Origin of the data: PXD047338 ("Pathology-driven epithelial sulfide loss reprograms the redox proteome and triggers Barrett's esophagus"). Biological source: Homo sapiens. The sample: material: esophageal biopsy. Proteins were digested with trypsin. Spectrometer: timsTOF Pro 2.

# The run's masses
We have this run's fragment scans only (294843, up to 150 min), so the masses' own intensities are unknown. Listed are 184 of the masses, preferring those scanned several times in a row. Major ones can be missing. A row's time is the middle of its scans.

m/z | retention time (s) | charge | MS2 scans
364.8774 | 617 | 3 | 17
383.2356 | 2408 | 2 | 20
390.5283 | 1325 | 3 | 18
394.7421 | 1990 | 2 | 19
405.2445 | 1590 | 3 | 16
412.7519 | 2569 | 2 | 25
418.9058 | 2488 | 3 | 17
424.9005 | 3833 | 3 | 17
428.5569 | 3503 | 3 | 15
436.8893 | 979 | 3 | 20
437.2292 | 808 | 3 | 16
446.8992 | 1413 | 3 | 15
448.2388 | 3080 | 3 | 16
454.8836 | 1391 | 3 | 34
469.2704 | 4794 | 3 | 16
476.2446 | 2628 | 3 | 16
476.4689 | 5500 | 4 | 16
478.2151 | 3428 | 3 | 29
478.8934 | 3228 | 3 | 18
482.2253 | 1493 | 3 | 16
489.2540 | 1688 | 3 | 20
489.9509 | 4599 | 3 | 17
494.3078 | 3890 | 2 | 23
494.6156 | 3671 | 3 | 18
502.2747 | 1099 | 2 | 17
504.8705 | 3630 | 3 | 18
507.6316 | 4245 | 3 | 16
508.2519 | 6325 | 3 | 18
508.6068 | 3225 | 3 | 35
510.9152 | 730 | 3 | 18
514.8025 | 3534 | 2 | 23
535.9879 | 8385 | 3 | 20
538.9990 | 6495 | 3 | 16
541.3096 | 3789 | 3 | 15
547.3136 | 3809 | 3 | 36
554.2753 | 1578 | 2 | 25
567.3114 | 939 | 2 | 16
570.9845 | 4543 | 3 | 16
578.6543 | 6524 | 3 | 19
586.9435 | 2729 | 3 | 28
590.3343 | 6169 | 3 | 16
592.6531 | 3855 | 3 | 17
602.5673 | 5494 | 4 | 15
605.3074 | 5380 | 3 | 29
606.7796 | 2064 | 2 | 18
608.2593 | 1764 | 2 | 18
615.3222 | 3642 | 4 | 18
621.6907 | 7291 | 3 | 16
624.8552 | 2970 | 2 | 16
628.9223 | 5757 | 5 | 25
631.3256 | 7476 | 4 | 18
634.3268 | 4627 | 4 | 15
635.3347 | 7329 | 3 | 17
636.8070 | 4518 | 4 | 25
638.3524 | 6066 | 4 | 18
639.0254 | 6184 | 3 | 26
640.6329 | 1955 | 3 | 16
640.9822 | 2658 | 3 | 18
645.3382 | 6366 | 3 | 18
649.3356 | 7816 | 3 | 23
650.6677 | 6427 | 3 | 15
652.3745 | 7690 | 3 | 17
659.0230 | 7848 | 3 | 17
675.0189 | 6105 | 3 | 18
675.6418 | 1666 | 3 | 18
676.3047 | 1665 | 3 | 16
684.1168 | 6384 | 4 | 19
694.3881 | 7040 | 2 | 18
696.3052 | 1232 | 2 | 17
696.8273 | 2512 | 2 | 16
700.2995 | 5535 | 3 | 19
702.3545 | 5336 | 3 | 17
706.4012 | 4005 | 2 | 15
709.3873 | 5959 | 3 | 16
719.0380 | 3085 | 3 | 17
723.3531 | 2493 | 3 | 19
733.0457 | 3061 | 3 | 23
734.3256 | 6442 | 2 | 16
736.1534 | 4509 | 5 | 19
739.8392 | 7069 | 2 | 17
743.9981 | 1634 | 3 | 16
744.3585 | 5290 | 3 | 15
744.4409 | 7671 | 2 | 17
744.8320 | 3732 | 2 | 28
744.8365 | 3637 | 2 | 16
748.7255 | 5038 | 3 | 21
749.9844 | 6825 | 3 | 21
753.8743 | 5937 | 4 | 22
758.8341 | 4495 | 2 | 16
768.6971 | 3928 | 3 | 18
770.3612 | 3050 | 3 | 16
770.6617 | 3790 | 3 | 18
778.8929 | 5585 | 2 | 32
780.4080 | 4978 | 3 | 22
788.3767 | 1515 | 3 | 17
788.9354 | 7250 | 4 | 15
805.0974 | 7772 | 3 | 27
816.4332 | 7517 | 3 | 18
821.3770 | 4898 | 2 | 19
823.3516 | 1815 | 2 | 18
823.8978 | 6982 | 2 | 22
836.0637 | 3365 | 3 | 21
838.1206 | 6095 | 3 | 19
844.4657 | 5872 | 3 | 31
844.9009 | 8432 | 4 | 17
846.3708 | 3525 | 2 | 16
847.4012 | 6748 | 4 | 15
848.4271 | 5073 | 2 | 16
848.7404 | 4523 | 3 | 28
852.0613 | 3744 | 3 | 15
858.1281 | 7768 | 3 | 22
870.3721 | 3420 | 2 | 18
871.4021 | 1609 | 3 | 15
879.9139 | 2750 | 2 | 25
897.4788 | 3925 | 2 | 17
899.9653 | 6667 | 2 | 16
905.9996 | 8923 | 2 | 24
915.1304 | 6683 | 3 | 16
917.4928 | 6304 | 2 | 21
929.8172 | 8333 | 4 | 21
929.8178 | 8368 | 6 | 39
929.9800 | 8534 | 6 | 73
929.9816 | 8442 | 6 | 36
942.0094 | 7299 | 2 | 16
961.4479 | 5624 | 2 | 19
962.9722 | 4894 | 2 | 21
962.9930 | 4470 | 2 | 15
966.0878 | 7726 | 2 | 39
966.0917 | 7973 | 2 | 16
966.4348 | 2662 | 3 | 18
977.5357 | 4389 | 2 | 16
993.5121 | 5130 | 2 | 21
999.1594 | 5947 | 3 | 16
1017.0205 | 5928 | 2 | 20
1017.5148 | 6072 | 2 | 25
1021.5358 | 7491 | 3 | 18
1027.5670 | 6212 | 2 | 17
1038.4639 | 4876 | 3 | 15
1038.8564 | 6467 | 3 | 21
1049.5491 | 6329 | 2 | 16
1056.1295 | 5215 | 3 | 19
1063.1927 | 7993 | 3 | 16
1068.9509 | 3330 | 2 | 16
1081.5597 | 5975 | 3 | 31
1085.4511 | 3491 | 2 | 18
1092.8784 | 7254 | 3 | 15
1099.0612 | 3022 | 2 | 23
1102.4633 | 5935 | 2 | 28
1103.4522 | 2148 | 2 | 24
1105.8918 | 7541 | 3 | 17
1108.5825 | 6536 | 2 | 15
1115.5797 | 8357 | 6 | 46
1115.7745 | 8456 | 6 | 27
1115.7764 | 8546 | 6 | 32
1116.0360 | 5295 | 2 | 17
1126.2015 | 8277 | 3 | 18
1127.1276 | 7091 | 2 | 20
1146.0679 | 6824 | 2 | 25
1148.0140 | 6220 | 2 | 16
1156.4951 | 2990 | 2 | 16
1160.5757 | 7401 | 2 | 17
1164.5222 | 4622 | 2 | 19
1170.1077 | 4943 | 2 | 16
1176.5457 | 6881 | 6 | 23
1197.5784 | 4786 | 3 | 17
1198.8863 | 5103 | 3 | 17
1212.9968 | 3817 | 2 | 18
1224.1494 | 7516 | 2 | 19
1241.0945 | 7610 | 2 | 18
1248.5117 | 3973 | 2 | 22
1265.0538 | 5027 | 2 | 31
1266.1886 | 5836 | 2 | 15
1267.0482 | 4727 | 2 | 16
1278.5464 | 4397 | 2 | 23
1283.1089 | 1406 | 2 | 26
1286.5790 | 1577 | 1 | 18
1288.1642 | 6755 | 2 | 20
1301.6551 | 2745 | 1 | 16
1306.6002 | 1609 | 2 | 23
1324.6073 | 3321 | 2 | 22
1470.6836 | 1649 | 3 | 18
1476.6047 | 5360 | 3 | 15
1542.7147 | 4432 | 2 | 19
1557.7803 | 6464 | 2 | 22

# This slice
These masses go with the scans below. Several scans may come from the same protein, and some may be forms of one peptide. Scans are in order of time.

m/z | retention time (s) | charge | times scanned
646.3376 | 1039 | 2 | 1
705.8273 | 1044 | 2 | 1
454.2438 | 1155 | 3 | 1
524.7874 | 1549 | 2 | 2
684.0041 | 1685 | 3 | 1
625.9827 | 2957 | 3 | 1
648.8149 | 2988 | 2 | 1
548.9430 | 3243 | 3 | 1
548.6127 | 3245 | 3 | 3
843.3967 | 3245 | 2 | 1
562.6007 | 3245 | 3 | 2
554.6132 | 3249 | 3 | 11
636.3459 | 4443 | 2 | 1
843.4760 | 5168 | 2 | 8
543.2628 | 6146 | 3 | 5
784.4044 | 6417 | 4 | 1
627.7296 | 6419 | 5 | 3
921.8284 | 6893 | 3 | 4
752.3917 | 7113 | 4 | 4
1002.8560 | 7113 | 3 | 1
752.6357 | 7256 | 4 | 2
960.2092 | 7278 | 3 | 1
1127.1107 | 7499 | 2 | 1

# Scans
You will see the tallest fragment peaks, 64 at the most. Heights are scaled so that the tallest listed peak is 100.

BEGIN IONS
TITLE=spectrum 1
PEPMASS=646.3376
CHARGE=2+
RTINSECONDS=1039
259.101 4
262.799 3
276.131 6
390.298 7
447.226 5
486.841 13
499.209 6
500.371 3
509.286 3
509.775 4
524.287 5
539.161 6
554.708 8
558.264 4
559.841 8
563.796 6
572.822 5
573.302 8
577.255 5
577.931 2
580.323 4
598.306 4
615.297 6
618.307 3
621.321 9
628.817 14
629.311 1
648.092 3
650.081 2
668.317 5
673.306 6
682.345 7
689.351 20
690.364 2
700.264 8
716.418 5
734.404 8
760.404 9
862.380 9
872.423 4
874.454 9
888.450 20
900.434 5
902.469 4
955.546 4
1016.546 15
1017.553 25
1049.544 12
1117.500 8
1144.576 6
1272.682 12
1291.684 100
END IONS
Shortlist:
1) FQKQALEASNR | firm
Source protein: Desmoplakin (DSP, P15924)
Matched peaks: y4 at 447.226, y6 +LE at 689.351, y7 +A at 760.404, y8 +Q at 888.450, y9 +K at 1016.546, b2 +FQ at 276.131, b6 at 716.418, y5-H2O at 558.264, y10-H2O++ at 563.796

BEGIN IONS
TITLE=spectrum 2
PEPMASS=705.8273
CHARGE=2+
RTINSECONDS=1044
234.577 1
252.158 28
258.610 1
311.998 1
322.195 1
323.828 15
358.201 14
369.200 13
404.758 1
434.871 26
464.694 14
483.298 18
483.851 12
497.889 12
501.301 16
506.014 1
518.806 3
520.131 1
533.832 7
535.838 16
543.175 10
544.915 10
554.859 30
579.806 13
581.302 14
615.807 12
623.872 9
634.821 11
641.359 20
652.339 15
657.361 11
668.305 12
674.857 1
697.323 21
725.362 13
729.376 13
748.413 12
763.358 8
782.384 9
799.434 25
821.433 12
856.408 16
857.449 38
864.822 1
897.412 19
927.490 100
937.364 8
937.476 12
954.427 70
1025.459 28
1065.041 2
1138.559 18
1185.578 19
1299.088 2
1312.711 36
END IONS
Shortlist:
1) GAGSIAGASAS(ph)PKEK | good
Source protein: Desmoplakin (DSP, P15924)
Matched peaks: y4 at 501.301, y5 +S(ph) at 668.305, y8 +ASA at 897.412, y9 +G at 954.427, y10 +A at 1025.459, y11 +I at 1138.559, y4-H2O at 483.298, y6-H3PO4 at 641.359, y8-H3PO4 at 799.434, y10-H3PO4 at 927.490, b10-H2O at 725.362, prec-NH3++ at 697.323

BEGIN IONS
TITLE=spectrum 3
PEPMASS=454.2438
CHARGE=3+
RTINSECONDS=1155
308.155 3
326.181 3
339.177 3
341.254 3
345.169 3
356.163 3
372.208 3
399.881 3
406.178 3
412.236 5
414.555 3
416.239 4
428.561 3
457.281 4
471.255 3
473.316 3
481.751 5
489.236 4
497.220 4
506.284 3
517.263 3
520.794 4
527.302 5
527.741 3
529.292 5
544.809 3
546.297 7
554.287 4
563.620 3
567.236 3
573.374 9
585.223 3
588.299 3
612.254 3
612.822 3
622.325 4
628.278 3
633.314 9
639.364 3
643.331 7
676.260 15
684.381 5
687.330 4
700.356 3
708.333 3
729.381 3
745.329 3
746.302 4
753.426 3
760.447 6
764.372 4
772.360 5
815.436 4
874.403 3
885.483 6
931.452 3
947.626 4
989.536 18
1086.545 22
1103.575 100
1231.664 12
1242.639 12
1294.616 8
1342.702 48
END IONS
Shortlist:
1) EKNSLRSEIER | good
Source protein: Desmoplakin (DSP, P15924)
Matched peaks: y4 at 546.297, y5 +S at 633.314, y8 +SLR at 989.536, y9 +N at 1103.575, y10 +K at 1231.664, b7 at 815.436, b9++ +EI at 529.292, y5-H2O++ at 308.155, y7-NH3 at 885.483, y9-NH3 at 1086.545, b5-H2O at 554.287

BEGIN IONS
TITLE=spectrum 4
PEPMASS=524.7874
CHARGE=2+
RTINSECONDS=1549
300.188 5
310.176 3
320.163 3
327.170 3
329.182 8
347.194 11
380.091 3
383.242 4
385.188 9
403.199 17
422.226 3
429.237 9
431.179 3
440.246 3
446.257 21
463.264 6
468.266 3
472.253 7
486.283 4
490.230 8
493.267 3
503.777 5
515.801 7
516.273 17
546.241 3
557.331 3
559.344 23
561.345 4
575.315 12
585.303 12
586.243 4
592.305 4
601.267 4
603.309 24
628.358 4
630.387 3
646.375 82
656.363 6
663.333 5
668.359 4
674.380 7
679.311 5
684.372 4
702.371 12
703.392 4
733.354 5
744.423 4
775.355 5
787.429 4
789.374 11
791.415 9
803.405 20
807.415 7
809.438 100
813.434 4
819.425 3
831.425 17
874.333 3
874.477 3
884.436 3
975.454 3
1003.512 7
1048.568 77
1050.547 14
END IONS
Shortlist:
1) (pyro)-EKYSLVEAK | fair
Source protein: Desmoplakin (DSP, P15924), if the peptide is right
Matched peaks: y3 +EAK at 347.194, y4 +V at 446.257, y5 +L at 559.344, y6 +S at 646.375, y7 +Y at 809.438, b3 +(pyro)-EKY at 403.199, b4 +S at 490.230, b5 +L at 603.309, b6 +V at 702.371, b7 +E at 831.425, y3-H2O at 329.182, y4-NH3 at 429.237, y6-H2O at 628.358, y7-H2O at 791.415, b3-H2O at 385.188, b5-H2O at 585.303, b6-H2O at 684.372, b8-H2O at 884.436, a5 at 575.315, prec-NH3++ at 516.273, prec at 1048.568

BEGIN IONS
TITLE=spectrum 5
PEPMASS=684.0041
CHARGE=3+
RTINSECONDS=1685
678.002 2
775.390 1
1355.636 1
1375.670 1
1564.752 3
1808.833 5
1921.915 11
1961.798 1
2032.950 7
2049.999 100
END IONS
Shortlist:
1) KLEDSTRETQSQLETER | good
Source protein: Desmoplakin (DSP, P15924)
Matched peaks: y6 at 775.390, y13 at 1564.752, y15 +ED at 1808.833, y16 +L at 1921.915, prec-H2O+++ at 678.002, prec at 2049.999

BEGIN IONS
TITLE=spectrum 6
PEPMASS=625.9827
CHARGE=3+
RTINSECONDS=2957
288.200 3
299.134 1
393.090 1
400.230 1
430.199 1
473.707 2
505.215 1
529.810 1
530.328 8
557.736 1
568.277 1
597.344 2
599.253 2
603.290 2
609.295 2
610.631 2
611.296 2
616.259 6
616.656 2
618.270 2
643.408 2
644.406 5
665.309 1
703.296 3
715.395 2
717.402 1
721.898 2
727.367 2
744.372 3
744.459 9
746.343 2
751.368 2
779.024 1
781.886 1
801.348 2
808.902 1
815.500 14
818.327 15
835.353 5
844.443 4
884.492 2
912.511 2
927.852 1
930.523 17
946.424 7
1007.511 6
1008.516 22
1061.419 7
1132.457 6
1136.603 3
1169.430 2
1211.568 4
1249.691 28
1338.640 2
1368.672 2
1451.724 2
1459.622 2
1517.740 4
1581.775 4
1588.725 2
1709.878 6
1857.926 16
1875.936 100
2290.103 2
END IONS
Shortlist:
1) GRSEADSDKN(deam)ATILELR | firm
Source protein: Desmoplakin (DSP, P15924)
Matched peaks: y2 +LR at 288.200, y4 +LE at 530.328, y5 +I at 643.408, y6 +T at 744.459, y7 +A at 815.500, y8 +N(deam) at 930.523, y9++ +K at 529.810, b4 at 430.199, b6 +AD at 616.259, b7 +S at 703.296, b8 +D at 818.327, b9 +K at 946.424, b9++ at 473.707, b11 +N(deam)A at 1132.457, b15 at 1588.725, y8-H2O at 912.511, b6-NH3 at 599.253, b11-H2O++ at 557.736, b13-NH3++ at 665.309, prec at 1875.936

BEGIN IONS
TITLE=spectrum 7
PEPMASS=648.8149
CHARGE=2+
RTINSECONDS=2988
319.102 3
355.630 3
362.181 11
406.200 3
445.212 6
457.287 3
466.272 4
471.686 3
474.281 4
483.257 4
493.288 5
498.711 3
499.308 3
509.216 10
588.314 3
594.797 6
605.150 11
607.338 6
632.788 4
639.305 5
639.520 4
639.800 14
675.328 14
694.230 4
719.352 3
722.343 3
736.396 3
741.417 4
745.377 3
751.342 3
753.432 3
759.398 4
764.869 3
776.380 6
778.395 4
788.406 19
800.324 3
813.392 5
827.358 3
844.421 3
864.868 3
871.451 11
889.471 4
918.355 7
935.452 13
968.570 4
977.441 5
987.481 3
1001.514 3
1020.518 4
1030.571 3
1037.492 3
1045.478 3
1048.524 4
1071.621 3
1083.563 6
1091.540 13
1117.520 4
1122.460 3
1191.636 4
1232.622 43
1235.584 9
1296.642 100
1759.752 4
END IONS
Shortlist:
1) (pyro)-EHLM(ox)LEEELR | tentative
Source protein: Desmoplakin (DSP, P15924), if the peptide is right
Matched peaks: y5 at 675.328, y6 +L at 788.406, y7 +M(ox) at 935.452, y8 +L at 1048.524, b3 +(pyro)-EHL at 362.181, b4 +M(ox) at 509.216, b6 +LE at 751.342, y7-CH4SO at 871.451

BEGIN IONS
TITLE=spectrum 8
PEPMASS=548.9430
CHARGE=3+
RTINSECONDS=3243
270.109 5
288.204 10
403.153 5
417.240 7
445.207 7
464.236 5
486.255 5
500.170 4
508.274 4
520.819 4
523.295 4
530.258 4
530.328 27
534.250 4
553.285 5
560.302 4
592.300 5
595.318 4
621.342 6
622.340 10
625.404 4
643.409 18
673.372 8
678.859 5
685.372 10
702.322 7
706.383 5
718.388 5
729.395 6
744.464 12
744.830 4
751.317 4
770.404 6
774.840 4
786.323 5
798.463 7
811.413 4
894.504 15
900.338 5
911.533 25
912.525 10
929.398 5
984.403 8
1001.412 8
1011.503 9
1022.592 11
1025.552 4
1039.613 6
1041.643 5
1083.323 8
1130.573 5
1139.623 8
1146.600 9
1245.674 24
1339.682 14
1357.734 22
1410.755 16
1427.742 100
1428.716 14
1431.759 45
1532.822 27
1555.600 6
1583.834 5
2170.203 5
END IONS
Compared with scan 6, this peptide measures about 231.12 Da lighter. The peaks in common include that scan's y2, y4, y5 and y6.
Shortlist:
1) SEADSDKN(-nh3)ATILELR | fair
Source protein: Desmoplakin (DSP, P15924), if the peptide is right
Matched peaks: y2 +LR at 288.204, y3 +E at 417.240, y4 +L at 530.328, y5 +I at 643.409, y6 +T at 744.464, y8 +N(-nh3)A at 912.525, y9++ +K at 520.819, y13 at 1428.716, b4 at 403.153, y5-H2O at 625.404, y7-NH3 at 798.463, y8-H2O at 894.504, y9-H2O at 1022.592, y12-H2O at 1339.682, b3-H2O at 270.109, b10-H2O at 984.403

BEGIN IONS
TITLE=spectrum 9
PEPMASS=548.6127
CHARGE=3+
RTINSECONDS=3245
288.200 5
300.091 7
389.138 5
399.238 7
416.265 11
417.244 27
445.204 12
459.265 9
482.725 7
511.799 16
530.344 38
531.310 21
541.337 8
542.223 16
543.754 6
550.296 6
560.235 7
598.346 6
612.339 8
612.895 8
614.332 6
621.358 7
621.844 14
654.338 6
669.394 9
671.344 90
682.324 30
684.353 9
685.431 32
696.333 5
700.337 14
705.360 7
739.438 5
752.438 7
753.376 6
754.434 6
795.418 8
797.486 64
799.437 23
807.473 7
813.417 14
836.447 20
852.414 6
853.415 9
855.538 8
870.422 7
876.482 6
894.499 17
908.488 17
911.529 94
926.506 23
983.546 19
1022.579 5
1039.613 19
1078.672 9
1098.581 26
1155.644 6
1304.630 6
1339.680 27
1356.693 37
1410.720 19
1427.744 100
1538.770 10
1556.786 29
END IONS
Shortlist:
1) SEADSDKNAT(-h2o)ILELR | fair
2) SEADSDKNATILE(-h2o)LR | speculative
Too few site-determining ions to place the modification firmly.
Source protein: Desmoplakin (DSP, P15924)
Matched peaks (top candidate): y2 +LR at 288.200, y3 +E at 417.244, y7 at 797.486, y8 +N at 911.529, y9 +K at 1039.613, y13 at 1427.744, y14 +E at 1556.786, y3-H2O at 399.238, y8-NH3 at 894.499, y9-NH3++ at 511.799, y11-H2O++ at 612.339, y12-NH3 at 1339.680, y13-NH3 at 1410.720, y14-H2O at 1538.770, internal SDKN at 445.204

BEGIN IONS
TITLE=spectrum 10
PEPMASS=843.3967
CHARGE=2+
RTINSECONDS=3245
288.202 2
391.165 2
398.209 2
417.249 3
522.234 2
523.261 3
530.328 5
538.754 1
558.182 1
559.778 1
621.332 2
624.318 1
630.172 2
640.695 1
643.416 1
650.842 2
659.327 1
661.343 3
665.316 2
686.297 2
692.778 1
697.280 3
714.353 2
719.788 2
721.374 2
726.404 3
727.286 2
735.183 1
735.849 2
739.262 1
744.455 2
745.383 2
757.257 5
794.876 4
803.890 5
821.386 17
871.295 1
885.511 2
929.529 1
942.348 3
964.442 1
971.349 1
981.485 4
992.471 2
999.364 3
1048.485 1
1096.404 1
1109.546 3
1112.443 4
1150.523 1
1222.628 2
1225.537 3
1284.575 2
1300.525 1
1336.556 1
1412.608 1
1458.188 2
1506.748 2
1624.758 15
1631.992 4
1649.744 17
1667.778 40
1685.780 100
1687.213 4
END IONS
Shortlist:
1) SEADSDKNATILELR with an aluminium ion in place of three protons (+23.958 Da) (unlocalised) | tentative
Source protein: Desmoplakin (DSP, P15924), if the peptide is right
Matched peaks: y2 +LR at 288.202, y3 +E at 417.249, y4 +L at 530.328, y5 +I at 643.416, y6 +T at 744.455, y8 +NA at 929.529, b7 at 757.257, b8 +N at 871.295, b9 +A at 942.348, b7-H2O at 739.262, prec at 1685.780

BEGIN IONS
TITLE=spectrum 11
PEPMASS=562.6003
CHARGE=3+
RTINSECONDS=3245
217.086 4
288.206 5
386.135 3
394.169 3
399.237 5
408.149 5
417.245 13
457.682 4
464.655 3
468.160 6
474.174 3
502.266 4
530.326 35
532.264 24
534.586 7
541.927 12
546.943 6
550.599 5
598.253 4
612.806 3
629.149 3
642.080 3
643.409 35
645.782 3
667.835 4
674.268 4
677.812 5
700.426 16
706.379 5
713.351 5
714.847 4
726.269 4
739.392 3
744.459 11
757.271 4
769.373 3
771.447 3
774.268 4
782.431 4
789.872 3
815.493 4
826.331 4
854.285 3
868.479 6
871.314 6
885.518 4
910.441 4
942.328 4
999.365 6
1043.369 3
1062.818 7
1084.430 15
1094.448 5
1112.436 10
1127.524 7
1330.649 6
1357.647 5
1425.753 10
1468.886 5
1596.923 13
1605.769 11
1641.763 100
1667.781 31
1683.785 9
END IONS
Compared with scan 6, this peptide measures about 190.15 Da lighter. The peaks in common include that scan's y2, y4, y5, y6 and y7. Moved by the same mass: scan 6's b11 to 942.328 (b9 here).
Shortlist:
1) SEADSDKNATILELR with an aluminium ion in place of three protons (+23.958 Da); the site is not settled | good
Source protein: Desmoplakin (DSP, P15924)
Matched peaks: y2 +LR at 288.206, y3 +E at 417.245, y4 +L at 530.326, y5 +I at 643.409, y6 +T at 744.459, y7 +A at 815.493, b2 +SE at 217.086, b7 at 757.271, b8 +N at 871.314, b9 +A at 942.328, b10 +T at 1043.369, y3-H2O at 399.237, b8-NH3 at 854.285

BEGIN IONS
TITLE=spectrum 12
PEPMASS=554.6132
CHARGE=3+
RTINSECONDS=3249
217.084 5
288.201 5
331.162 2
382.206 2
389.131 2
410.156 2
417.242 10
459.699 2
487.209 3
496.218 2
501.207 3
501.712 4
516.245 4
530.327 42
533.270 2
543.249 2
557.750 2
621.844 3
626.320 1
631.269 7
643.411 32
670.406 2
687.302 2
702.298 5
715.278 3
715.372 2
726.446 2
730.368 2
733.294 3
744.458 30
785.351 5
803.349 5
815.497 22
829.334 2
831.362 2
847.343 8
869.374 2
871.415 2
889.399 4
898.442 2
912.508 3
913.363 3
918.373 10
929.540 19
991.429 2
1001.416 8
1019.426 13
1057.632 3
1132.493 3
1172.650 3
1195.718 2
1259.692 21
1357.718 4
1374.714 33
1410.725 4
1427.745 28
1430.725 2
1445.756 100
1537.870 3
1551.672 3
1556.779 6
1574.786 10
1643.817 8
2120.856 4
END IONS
Against scan 11, the neutral mass is about 23.96 Da lighter. Shared peaks include that scan's b2, y2, y3, y4, y5, y6 and y7. Moved by the same mass: scan 11's b7 to 733.294, b8 to 847.343, b9 to 918.373, b10 to 1019.426.
Shortlist:
1) SEADSDKNATILELR | firm
Source protein: Desmoplakin (DSP, P15924)
Matched peaks: y2 +LR at 288.201, y3 +E at 417.242, y4 +L at 530.327, y5 +I at 643.411, y6 +T at 744.458, y7 +A at 815.497, y8 +N at 929.540, y9 +K at 1057.632, y10 +D at 1172.650, y11 +S at 1259.692, y12 +D at 1374.714, y13 +A at 1445.756, y14 +E at 1574.786, b2 +SE at 217.084, b7 at 733.294, b8 +N at 847.343, b9 +A at 918.373, b9++ at 459.699, b10 +T at 1019.426, b11 +I at 1132.493, y6-H2O at 726.446, y8-NH3 at 912.508, y11-NH3++ at 621.844, y13-H2O at 1427.745, y14-H2O at 1556.779, b7-H2O at 715.278, b8-H2O at 829.334, b10-H2O at 1001.416, b10-H2O++ at 501.207, b11-H2O++ at 557.750, a10 at 991.429, internal SDK at 331.162, internal ADSD at 389.131

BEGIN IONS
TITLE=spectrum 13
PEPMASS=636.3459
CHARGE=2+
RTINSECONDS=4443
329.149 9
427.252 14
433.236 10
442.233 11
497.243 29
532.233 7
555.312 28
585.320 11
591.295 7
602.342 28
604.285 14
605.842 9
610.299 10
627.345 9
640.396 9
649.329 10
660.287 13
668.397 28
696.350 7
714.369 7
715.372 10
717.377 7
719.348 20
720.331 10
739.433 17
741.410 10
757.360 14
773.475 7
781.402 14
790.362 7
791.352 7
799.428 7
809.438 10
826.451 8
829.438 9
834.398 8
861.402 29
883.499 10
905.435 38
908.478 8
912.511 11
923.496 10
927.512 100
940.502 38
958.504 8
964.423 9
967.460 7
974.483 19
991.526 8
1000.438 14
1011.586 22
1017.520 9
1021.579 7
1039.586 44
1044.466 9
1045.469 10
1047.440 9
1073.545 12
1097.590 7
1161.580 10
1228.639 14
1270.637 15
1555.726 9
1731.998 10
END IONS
Shortlist:
1) LLEAQIASGGVVD | firm
Source protein: Desmoplakin (DSP, P15924)
Matched peaks: y7 at 604.285, y8 +I at 717.377, b4 at 427.252, b5 +Q at 555.312, b6 +I at 668.397, b7 +A at 739.433, b8 +S at 826.451, b9 +G at 883.499, b10 +G at 940.502, b11 +V at 1039.586, b8-NH3 at 809.438, b10-NH3 at 923.496, b11-H2O at 1021.579, a10 at 912.511, a11 at 1011.586, prec-H2O++ at 627.345

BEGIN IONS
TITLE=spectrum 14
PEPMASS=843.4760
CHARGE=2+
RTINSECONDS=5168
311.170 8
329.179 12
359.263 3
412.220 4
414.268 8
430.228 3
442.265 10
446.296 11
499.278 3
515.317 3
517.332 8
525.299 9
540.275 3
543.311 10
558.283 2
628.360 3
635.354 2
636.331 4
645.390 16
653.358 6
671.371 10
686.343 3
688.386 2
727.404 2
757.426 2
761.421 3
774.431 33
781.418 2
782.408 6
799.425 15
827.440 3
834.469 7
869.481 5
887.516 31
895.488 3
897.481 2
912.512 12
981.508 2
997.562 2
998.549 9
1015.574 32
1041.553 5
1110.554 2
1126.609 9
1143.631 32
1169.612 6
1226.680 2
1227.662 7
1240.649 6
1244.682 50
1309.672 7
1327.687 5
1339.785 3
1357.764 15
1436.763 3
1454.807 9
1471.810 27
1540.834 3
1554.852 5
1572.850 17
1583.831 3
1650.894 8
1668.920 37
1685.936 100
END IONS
Shortlist:
1) ITNLTQQLEQASIVK | firm
Source protein: Desmoplakin (DSP, P15924)
Matched peaks: y3 +IVK at 359.263, y4 +S at 446.296, y5 +A at 517.332, y6 +Q at 645.390, y7 +E at 774.431, y8 +L at 887.516, y9 +Q at 1015.574, y10 +Q at 1143.631, y11 +T at 1244.682, y12 +L at 1357.764, y13 +N at 1471.810, y14 +T at 1572.850, b3 +ITN at 329.179, b4 +L at 442.265, b5 +T at 543.311, b6 +Q at 671.371, b7 +Q at 799.425, b8 +L at 912.512, b9 +E at 1041.553, b10 +Q at 1169.612, b11 +A at 1240.649, b12 +S at 1327.687, y6-NH3 at 628.360, y9-H2O at 997.562, y9-NH3 at 998.549, y10-NH3 at 1126.609, y11-H2O at 1226.680, y11-NH3 at 1227.662, y13-H2O++ at 727.404, y14-H2O at 1554.852, b3-H2O at 311.170, b5-H2O at 525.299, b6-H2O at 653.358, b7-H2O at 781.418, b7-NH3 at 782.408, b8-NH3 at 895.488, b12-H2O at 1309.672, a4 at 414.268, a5 at 515.317, prec-H2O++ at 834.469, prec at 1685.936, internal TNLT at 430.228

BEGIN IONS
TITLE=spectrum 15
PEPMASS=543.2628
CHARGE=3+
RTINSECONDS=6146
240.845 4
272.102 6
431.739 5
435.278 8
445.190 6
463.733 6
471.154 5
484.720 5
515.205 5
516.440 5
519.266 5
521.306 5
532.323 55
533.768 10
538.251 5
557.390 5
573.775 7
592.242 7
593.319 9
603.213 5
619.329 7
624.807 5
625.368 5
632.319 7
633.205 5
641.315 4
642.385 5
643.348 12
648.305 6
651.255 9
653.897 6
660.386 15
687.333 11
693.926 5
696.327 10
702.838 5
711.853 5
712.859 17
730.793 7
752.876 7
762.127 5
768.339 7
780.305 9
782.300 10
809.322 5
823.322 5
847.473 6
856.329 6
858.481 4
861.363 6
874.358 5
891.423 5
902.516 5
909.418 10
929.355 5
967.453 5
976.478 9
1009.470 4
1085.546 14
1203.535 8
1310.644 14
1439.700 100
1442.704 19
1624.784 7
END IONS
Shortlist:
1) SVEEVASEIQPFLR with an aluminium ion in place of three protons (+23.958 Da) (unlocalised) | tentative
Source protein: Desmoplakin (DSP, P15924), if the peptide is right
Matched peaks: y3 +FLR at 435.278, y4 +P at 532.323, y5 +Q at 660.386, y7++ +E(al)I at 463.733, b4 at 445.190, y5-NH3 at 643.348, y9-H2O++ at 533.768, y11-NH3++ at 648.305

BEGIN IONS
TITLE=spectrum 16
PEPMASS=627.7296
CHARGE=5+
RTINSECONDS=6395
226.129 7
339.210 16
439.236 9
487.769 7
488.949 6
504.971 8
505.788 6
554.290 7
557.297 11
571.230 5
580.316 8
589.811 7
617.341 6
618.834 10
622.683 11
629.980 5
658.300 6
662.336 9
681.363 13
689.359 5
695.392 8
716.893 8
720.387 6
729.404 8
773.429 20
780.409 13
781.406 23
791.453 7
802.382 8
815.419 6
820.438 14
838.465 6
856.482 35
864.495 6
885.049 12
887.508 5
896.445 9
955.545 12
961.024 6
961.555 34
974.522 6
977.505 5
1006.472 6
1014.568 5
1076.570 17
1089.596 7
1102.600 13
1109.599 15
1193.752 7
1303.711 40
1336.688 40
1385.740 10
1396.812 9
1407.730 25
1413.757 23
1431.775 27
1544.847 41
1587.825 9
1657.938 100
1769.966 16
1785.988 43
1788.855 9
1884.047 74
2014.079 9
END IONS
Shortlist:
1) KLISPESTVM(ox)LLEAQAATGGIIDPHRNEK | good
Source protein: Desmoplakin (DSP, P15924)
Matched peaks: y6 at 780.409, y10++ at 589.811, y12 +TG at 1336.688, y13 +A at 1407.730, b8 at 856.482, b9 +V at 955.545, b10 +M(ox) at 1102.600, b13++ +LLE at 729.404, b20 at 2014.079, b8-H2O at 838.465, b13-H2O++ at 720.387, b15-NH3++ at 820.438

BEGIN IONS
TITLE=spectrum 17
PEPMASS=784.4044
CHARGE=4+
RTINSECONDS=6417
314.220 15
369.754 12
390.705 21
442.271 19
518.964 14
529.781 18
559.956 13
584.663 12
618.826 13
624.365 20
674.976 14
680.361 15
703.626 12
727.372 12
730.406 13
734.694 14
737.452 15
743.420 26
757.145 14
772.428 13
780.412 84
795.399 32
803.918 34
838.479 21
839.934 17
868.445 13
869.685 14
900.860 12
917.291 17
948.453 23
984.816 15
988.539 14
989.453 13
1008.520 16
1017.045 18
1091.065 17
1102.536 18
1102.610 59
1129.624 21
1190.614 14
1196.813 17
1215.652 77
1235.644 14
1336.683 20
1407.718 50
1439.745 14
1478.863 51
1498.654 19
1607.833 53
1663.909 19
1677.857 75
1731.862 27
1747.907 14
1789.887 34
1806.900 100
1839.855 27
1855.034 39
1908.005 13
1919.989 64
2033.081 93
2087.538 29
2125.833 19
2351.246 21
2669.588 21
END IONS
The same neutral mass as scan 16, in a different charge state and at about the same time. The peaks in common include that scan's y6, y12 and y13.
Shortlist:
1) KLISPESTVM(ox)LLEAQAATGGIIDPHRNEK | good
Source protein: Desmoplakin (DSP, P15924)
Matched peaks: y6 at 780.412, y6++ at 390.705, y8 +ID at 1008.520, y11 +GGI at 1235.644, y12 +T at 1336.683, y13 +A at 1407.718, y15++ +QA at 803.918, y16 +A at 1677.857, y16+++ at 559.956, y17 +E at 1806.900, y18 +L at 1919.989, y19 +L at 2033.081, y19++ at 1017.045, y20+++ +M(ox) at 727.372, y22++ +TV at 1190.614, b11 at 1215.652, y15-NH3++ at 795.399, y17-NH3 at 1789.887, b8-H2O at 838.479, b16-CH4SO at 1663.909

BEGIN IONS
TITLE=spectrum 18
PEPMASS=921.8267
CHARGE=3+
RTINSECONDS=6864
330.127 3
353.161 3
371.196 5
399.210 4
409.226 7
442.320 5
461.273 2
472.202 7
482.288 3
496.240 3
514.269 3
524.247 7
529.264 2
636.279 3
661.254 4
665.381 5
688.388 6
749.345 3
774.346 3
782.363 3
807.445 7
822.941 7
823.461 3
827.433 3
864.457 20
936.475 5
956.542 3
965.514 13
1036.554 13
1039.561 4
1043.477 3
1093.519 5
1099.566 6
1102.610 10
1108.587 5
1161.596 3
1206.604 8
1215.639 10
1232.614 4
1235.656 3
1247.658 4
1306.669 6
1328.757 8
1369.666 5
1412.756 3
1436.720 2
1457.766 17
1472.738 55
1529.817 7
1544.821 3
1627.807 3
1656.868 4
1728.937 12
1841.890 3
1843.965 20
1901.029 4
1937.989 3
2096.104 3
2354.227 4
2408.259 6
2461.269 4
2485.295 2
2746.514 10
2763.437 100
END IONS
Shortlist:
1) KLISPESTVM(ox)LLEAQAATGGIIDPHR | good
Source protein: Desmoplakin (DSP, P15924)
Matched peaks: y3 +PHR at 409.226, y7 at 807.445, y8 +G at 864.457, y9 +T at 965.514, y10 +A at 1036.554, y12 +QA at 1235.656, y13 +A at 1306.669, y20 at 2096.104, y22++ +PE at 1161.596, b12 at 1328.757, b13 +E at 1457.766, b15 +AQ at 1656.868, y16-NH3++ at 822.941

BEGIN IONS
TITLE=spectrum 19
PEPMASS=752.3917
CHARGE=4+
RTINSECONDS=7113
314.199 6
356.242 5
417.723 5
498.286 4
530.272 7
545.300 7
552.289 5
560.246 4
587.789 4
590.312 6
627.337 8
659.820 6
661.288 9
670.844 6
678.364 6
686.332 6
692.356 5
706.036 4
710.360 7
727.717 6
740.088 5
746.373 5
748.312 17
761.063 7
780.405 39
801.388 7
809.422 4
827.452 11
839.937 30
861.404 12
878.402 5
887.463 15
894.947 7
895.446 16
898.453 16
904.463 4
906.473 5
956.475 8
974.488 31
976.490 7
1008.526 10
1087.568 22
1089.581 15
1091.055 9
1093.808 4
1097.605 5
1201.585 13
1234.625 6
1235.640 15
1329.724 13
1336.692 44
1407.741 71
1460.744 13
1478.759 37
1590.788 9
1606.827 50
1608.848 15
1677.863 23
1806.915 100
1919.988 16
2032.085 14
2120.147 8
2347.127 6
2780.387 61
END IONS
Compared with scan 17, this peptide measures about 128.05 Da lighter. Recurring here: scan 17's y6, y8, y11, y12, y13, y16, y17 and y18.
Shortlist:
1) LISPESTVM(ox)LLEAQAATGGIIDPHRNEK | firm
Source protein: Desmoplakin (DSP, P15924)
Matched peaks: y6 at 780.405, y7 +D at 895.446, y8 +I at 1008.526, y11 +GGI at 1235.640, y12 +T at 1336.692, y13 +A at 1407.741, y14 +A at 1478.759, y15 +Q at 1606.827, y16 +A at 1677.863, y17 +E at 1806.915, y18 +L at 1919.988, y19+++ +L at 678.364, y25+++ at 898.453, y26 +S at 2780.387, b6 at 627.337, b8 +TV at 827.452, b9 +M(ox) at 974.488, b10 +L at 1087.568, y7-NH3 at 878.402, y14-H2O at 1460.744, y17-H2O++ at 894.947, b7-H2O at 710.360, b9-H2O at 956.475, internal PESTVM(ox) at 661.288

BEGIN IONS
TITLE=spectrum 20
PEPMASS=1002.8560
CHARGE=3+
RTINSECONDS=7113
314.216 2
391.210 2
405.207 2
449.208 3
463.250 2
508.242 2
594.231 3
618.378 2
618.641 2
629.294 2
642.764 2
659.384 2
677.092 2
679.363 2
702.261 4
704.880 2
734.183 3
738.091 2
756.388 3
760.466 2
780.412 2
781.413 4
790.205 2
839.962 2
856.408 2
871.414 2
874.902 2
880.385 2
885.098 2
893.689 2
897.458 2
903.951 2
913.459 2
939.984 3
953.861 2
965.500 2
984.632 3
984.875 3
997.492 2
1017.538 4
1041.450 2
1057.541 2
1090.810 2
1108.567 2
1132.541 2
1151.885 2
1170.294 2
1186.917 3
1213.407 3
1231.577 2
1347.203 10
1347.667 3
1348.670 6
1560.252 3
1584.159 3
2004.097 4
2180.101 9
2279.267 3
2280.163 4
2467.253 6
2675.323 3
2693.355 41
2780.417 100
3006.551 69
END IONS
Shortlist:
1) LISPESTVM(ox)LLEAQAATGGIIDPHRNEK | tentative
Source protein: Desmoplakin (DSP, P15924), if the peptide is right
Matched peaks: y6 at 780.412, y17++ at 903.951, y20 +M(ox)LL at 2180.101, y23 +STV at 2467.253, y25 +PE at 2693.355, y25++ at 1347.203, y26 +S at 2780.417, y25-H2O at 2675.323, prec at 3006.551

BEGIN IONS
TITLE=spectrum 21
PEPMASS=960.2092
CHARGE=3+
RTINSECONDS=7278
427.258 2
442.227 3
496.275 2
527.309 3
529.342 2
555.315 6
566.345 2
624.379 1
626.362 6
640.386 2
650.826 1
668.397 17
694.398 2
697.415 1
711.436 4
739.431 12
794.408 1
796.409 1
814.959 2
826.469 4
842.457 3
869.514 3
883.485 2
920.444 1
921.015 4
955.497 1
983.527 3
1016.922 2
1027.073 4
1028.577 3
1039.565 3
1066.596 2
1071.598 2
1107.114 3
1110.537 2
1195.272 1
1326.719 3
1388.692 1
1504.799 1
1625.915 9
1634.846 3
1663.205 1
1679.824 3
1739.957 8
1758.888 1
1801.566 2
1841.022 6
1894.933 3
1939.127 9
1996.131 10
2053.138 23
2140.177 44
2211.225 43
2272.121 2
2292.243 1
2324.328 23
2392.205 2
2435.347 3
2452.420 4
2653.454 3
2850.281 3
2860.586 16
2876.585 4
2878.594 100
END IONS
Relative to scan 13, the neutral mass is about 1606.93 Da heavier. Recurring here: scan 13's b4, b5, b6, b7, b8, b9 and b11. Moved by the same mass: scan 13's y7 to 2211.225 (y22 here), y8 to 2324.328 (y23 here).
Shortlist:
1) LLEAQIASGGVVDPVNSVFLPKDVALAR | good
Source protein: Desmoplakin (DSP, P15924)
Matched peaks: y5 at 529.342, y8 +PKD at 869.514, y15 at 1625.915, y18 +VVD at 1939.127, y19 +G at 1996.131, y20 +G at 2053.138, y20++ at 1027.073, y21 +S at 2140.177, y22 +A at 2211.225, y23 +I at 2324.328, y26++ +EAQ at 1326.719, b4 at 427.258, b5 +Q at 555.315, b6 +I at 668.397, b7 +A at 739.431, b8 +S at 826.469, b9 +G at 883.485, b11 +GV at 1039.565, y6-H2O at 626.362, y24-NH3 at 2435.347, a7 at 711.436, prec at 2878.594, internal LEAQ at 442.227

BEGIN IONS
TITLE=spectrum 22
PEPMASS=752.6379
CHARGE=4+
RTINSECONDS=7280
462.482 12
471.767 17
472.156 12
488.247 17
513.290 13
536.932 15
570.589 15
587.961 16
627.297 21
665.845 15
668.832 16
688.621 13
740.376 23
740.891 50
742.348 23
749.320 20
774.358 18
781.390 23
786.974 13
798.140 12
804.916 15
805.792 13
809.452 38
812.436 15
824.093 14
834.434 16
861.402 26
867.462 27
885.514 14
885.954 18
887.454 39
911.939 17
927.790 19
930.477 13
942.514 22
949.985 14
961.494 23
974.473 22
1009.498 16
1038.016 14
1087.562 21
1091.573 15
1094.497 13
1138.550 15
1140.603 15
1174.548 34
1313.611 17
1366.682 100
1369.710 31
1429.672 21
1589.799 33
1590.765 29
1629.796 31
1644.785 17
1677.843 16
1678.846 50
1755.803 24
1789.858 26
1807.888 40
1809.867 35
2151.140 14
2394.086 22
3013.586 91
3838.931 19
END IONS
Relative to scan 19, the neutral mass is about 0.98 Da heavier. The peaks in common include that scan's b9 and b10. Shifted by that mass: that scan's y6 to 781.390, y8 to 1009.498, y16 to 1678.846, y17 to 1807.888.
Shortlist:
1) LISPESTVM(ox)LLEAQAATGGIIDPHRN(deam)EK | fair
Source protein: Desmoplakin (DSP, P15924), if the peptide is right
Matched peaks: y6 at 781.390, y8 +ID at 1009.498, y14++ at 740.376, y16 +AQ at 1678.846, y17 +E at 1807.888, y26+++ at 927.790, b9 at 974.473, b10 +L at 1087.562, b26++ at 1366.682, y15-H2O at 1589.799, y15-NH3 at 1590.765, y17-H2O at 1789.858

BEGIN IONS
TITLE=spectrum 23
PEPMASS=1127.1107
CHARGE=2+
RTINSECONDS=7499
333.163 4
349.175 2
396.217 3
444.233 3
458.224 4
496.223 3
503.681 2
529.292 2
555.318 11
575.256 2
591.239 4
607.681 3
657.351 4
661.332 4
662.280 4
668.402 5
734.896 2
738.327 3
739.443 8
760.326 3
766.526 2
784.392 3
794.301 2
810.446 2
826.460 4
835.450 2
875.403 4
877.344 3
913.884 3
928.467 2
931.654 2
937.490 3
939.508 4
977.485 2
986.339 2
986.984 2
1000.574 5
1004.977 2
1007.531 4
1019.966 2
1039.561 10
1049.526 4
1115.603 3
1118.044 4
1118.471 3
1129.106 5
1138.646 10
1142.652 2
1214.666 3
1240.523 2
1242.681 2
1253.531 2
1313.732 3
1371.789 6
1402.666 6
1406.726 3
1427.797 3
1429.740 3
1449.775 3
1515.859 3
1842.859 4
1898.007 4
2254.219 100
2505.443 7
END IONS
Against scan 21, the neutral mass is about 625.40 Da lighter. Shared peaks include scan 21's b5, b6, b7, b8 and b11. Shifted by that mass: that scan's y18 to 1313.732 (y12 here).
Shortlist:
1) LLEAQIASGGVVDPVNSVFLPK | good
Source protein: Desmoplakin (DSP, P15924)
Matched peaks: y9 at 1000.574, y10 +D at 1115.603, y11 +V at 1214.666, y12 +V at 1313.732, y14 +GG at 1427.797, y19 at 1898.007, b5 at 555.318, b6 +I at 668.402, b7 +A at 739.443, b8 +S at 826.460, b11 +GGV at 1039.561, b12 +V at 1138.646, b15 +DPV at 1449.775

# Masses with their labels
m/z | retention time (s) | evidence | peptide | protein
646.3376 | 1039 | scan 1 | FQKQALEASNR | DSP
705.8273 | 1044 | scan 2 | GAGSIAGASAS(ph)PKEK | DSP
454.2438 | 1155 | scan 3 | EKNSLRSEIER | DSP
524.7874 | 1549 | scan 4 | (pyro)-EKYSLVEAK (uncertain) | DSP, if the peptide is right
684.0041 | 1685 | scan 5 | KLEDSTRETQSQLETER | DSP
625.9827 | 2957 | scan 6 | GRSEADSDKN(deam)ATILELR | DSP
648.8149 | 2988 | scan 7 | (pyro)-EHLM(ox)LEEELR (uncertain) | DSP, if the peptide is right
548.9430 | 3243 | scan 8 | SEADSDKN(-nh3)ATILELR (uncertain) | DSP, if the peptide is right
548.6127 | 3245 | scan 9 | SEADSDKNAT(-h2o)ILELR (site uncertain) | DSP
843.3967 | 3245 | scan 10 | SEADSDKNATILELR with an aluminium ion in place of three protons (+23.958 Da); the site is not settled (only a guess) | DSP, if the peptide is right
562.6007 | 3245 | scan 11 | SEADSDKNATILELR + an aluminium ion in place of three protons (+23.958 Da) (site open) | DSP
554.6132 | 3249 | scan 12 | SEADSDKNATILELR | DSP
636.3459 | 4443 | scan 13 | LLEAQIASGGVVD | DSP
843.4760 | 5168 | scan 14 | ITNLTQQLEQASIVK | DSP
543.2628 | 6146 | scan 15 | SVEEVASEIQPFLR + an aluminium ion in place of three protons (+23.958 Da) (site open) (only a guess) | DSP, if the peptide is right
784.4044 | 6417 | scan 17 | KLISPESTVM(ox)LLEAQAATGGIIDPHRNEK | DSP
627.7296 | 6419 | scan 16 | KLISPESTVM(ox)LLEAQAATGGIIDPHRNEK | DSP
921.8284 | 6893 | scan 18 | KLISPESTVM(ox)LLEAQAATGGIIDPHR | DSP
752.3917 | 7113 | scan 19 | LISPESTVM(ox)LLEAQAATGGIIDPHRNEK | DSP
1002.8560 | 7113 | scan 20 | LISPESTVM(ox)LLEAQAATGGIIDPHRNEK (uncertain) | DSP, if the peptide is right
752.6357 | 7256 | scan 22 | LISPESTVM(ox)LLEAQAATGGIIDPHRN(deam)EK (uncertain) | DSP, if the peptide is right
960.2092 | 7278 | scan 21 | LLEAQIASGGVVDPVNSVFLPKDVALAR | DSP
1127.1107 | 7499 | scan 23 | LLEAQIASGGVVDPVNSVFLPK | DSP

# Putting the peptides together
- Scans 1, 2, 3, 5, 6, 9, 11, 12, 13, 14, 16, 17, 18, 19, 21 and 23: 13 peptides of Desmoplakin (DSP, P15924). These scans cover residues 1612-1626, 1737-1753, 1787-1797, 1891-1901, 1916-1932, 2014-2028, 2038-2066 and 2124-2151 of its 2871 residues. Scans 4, 7, 8, 10, 15, 20 and 22 may belong here too.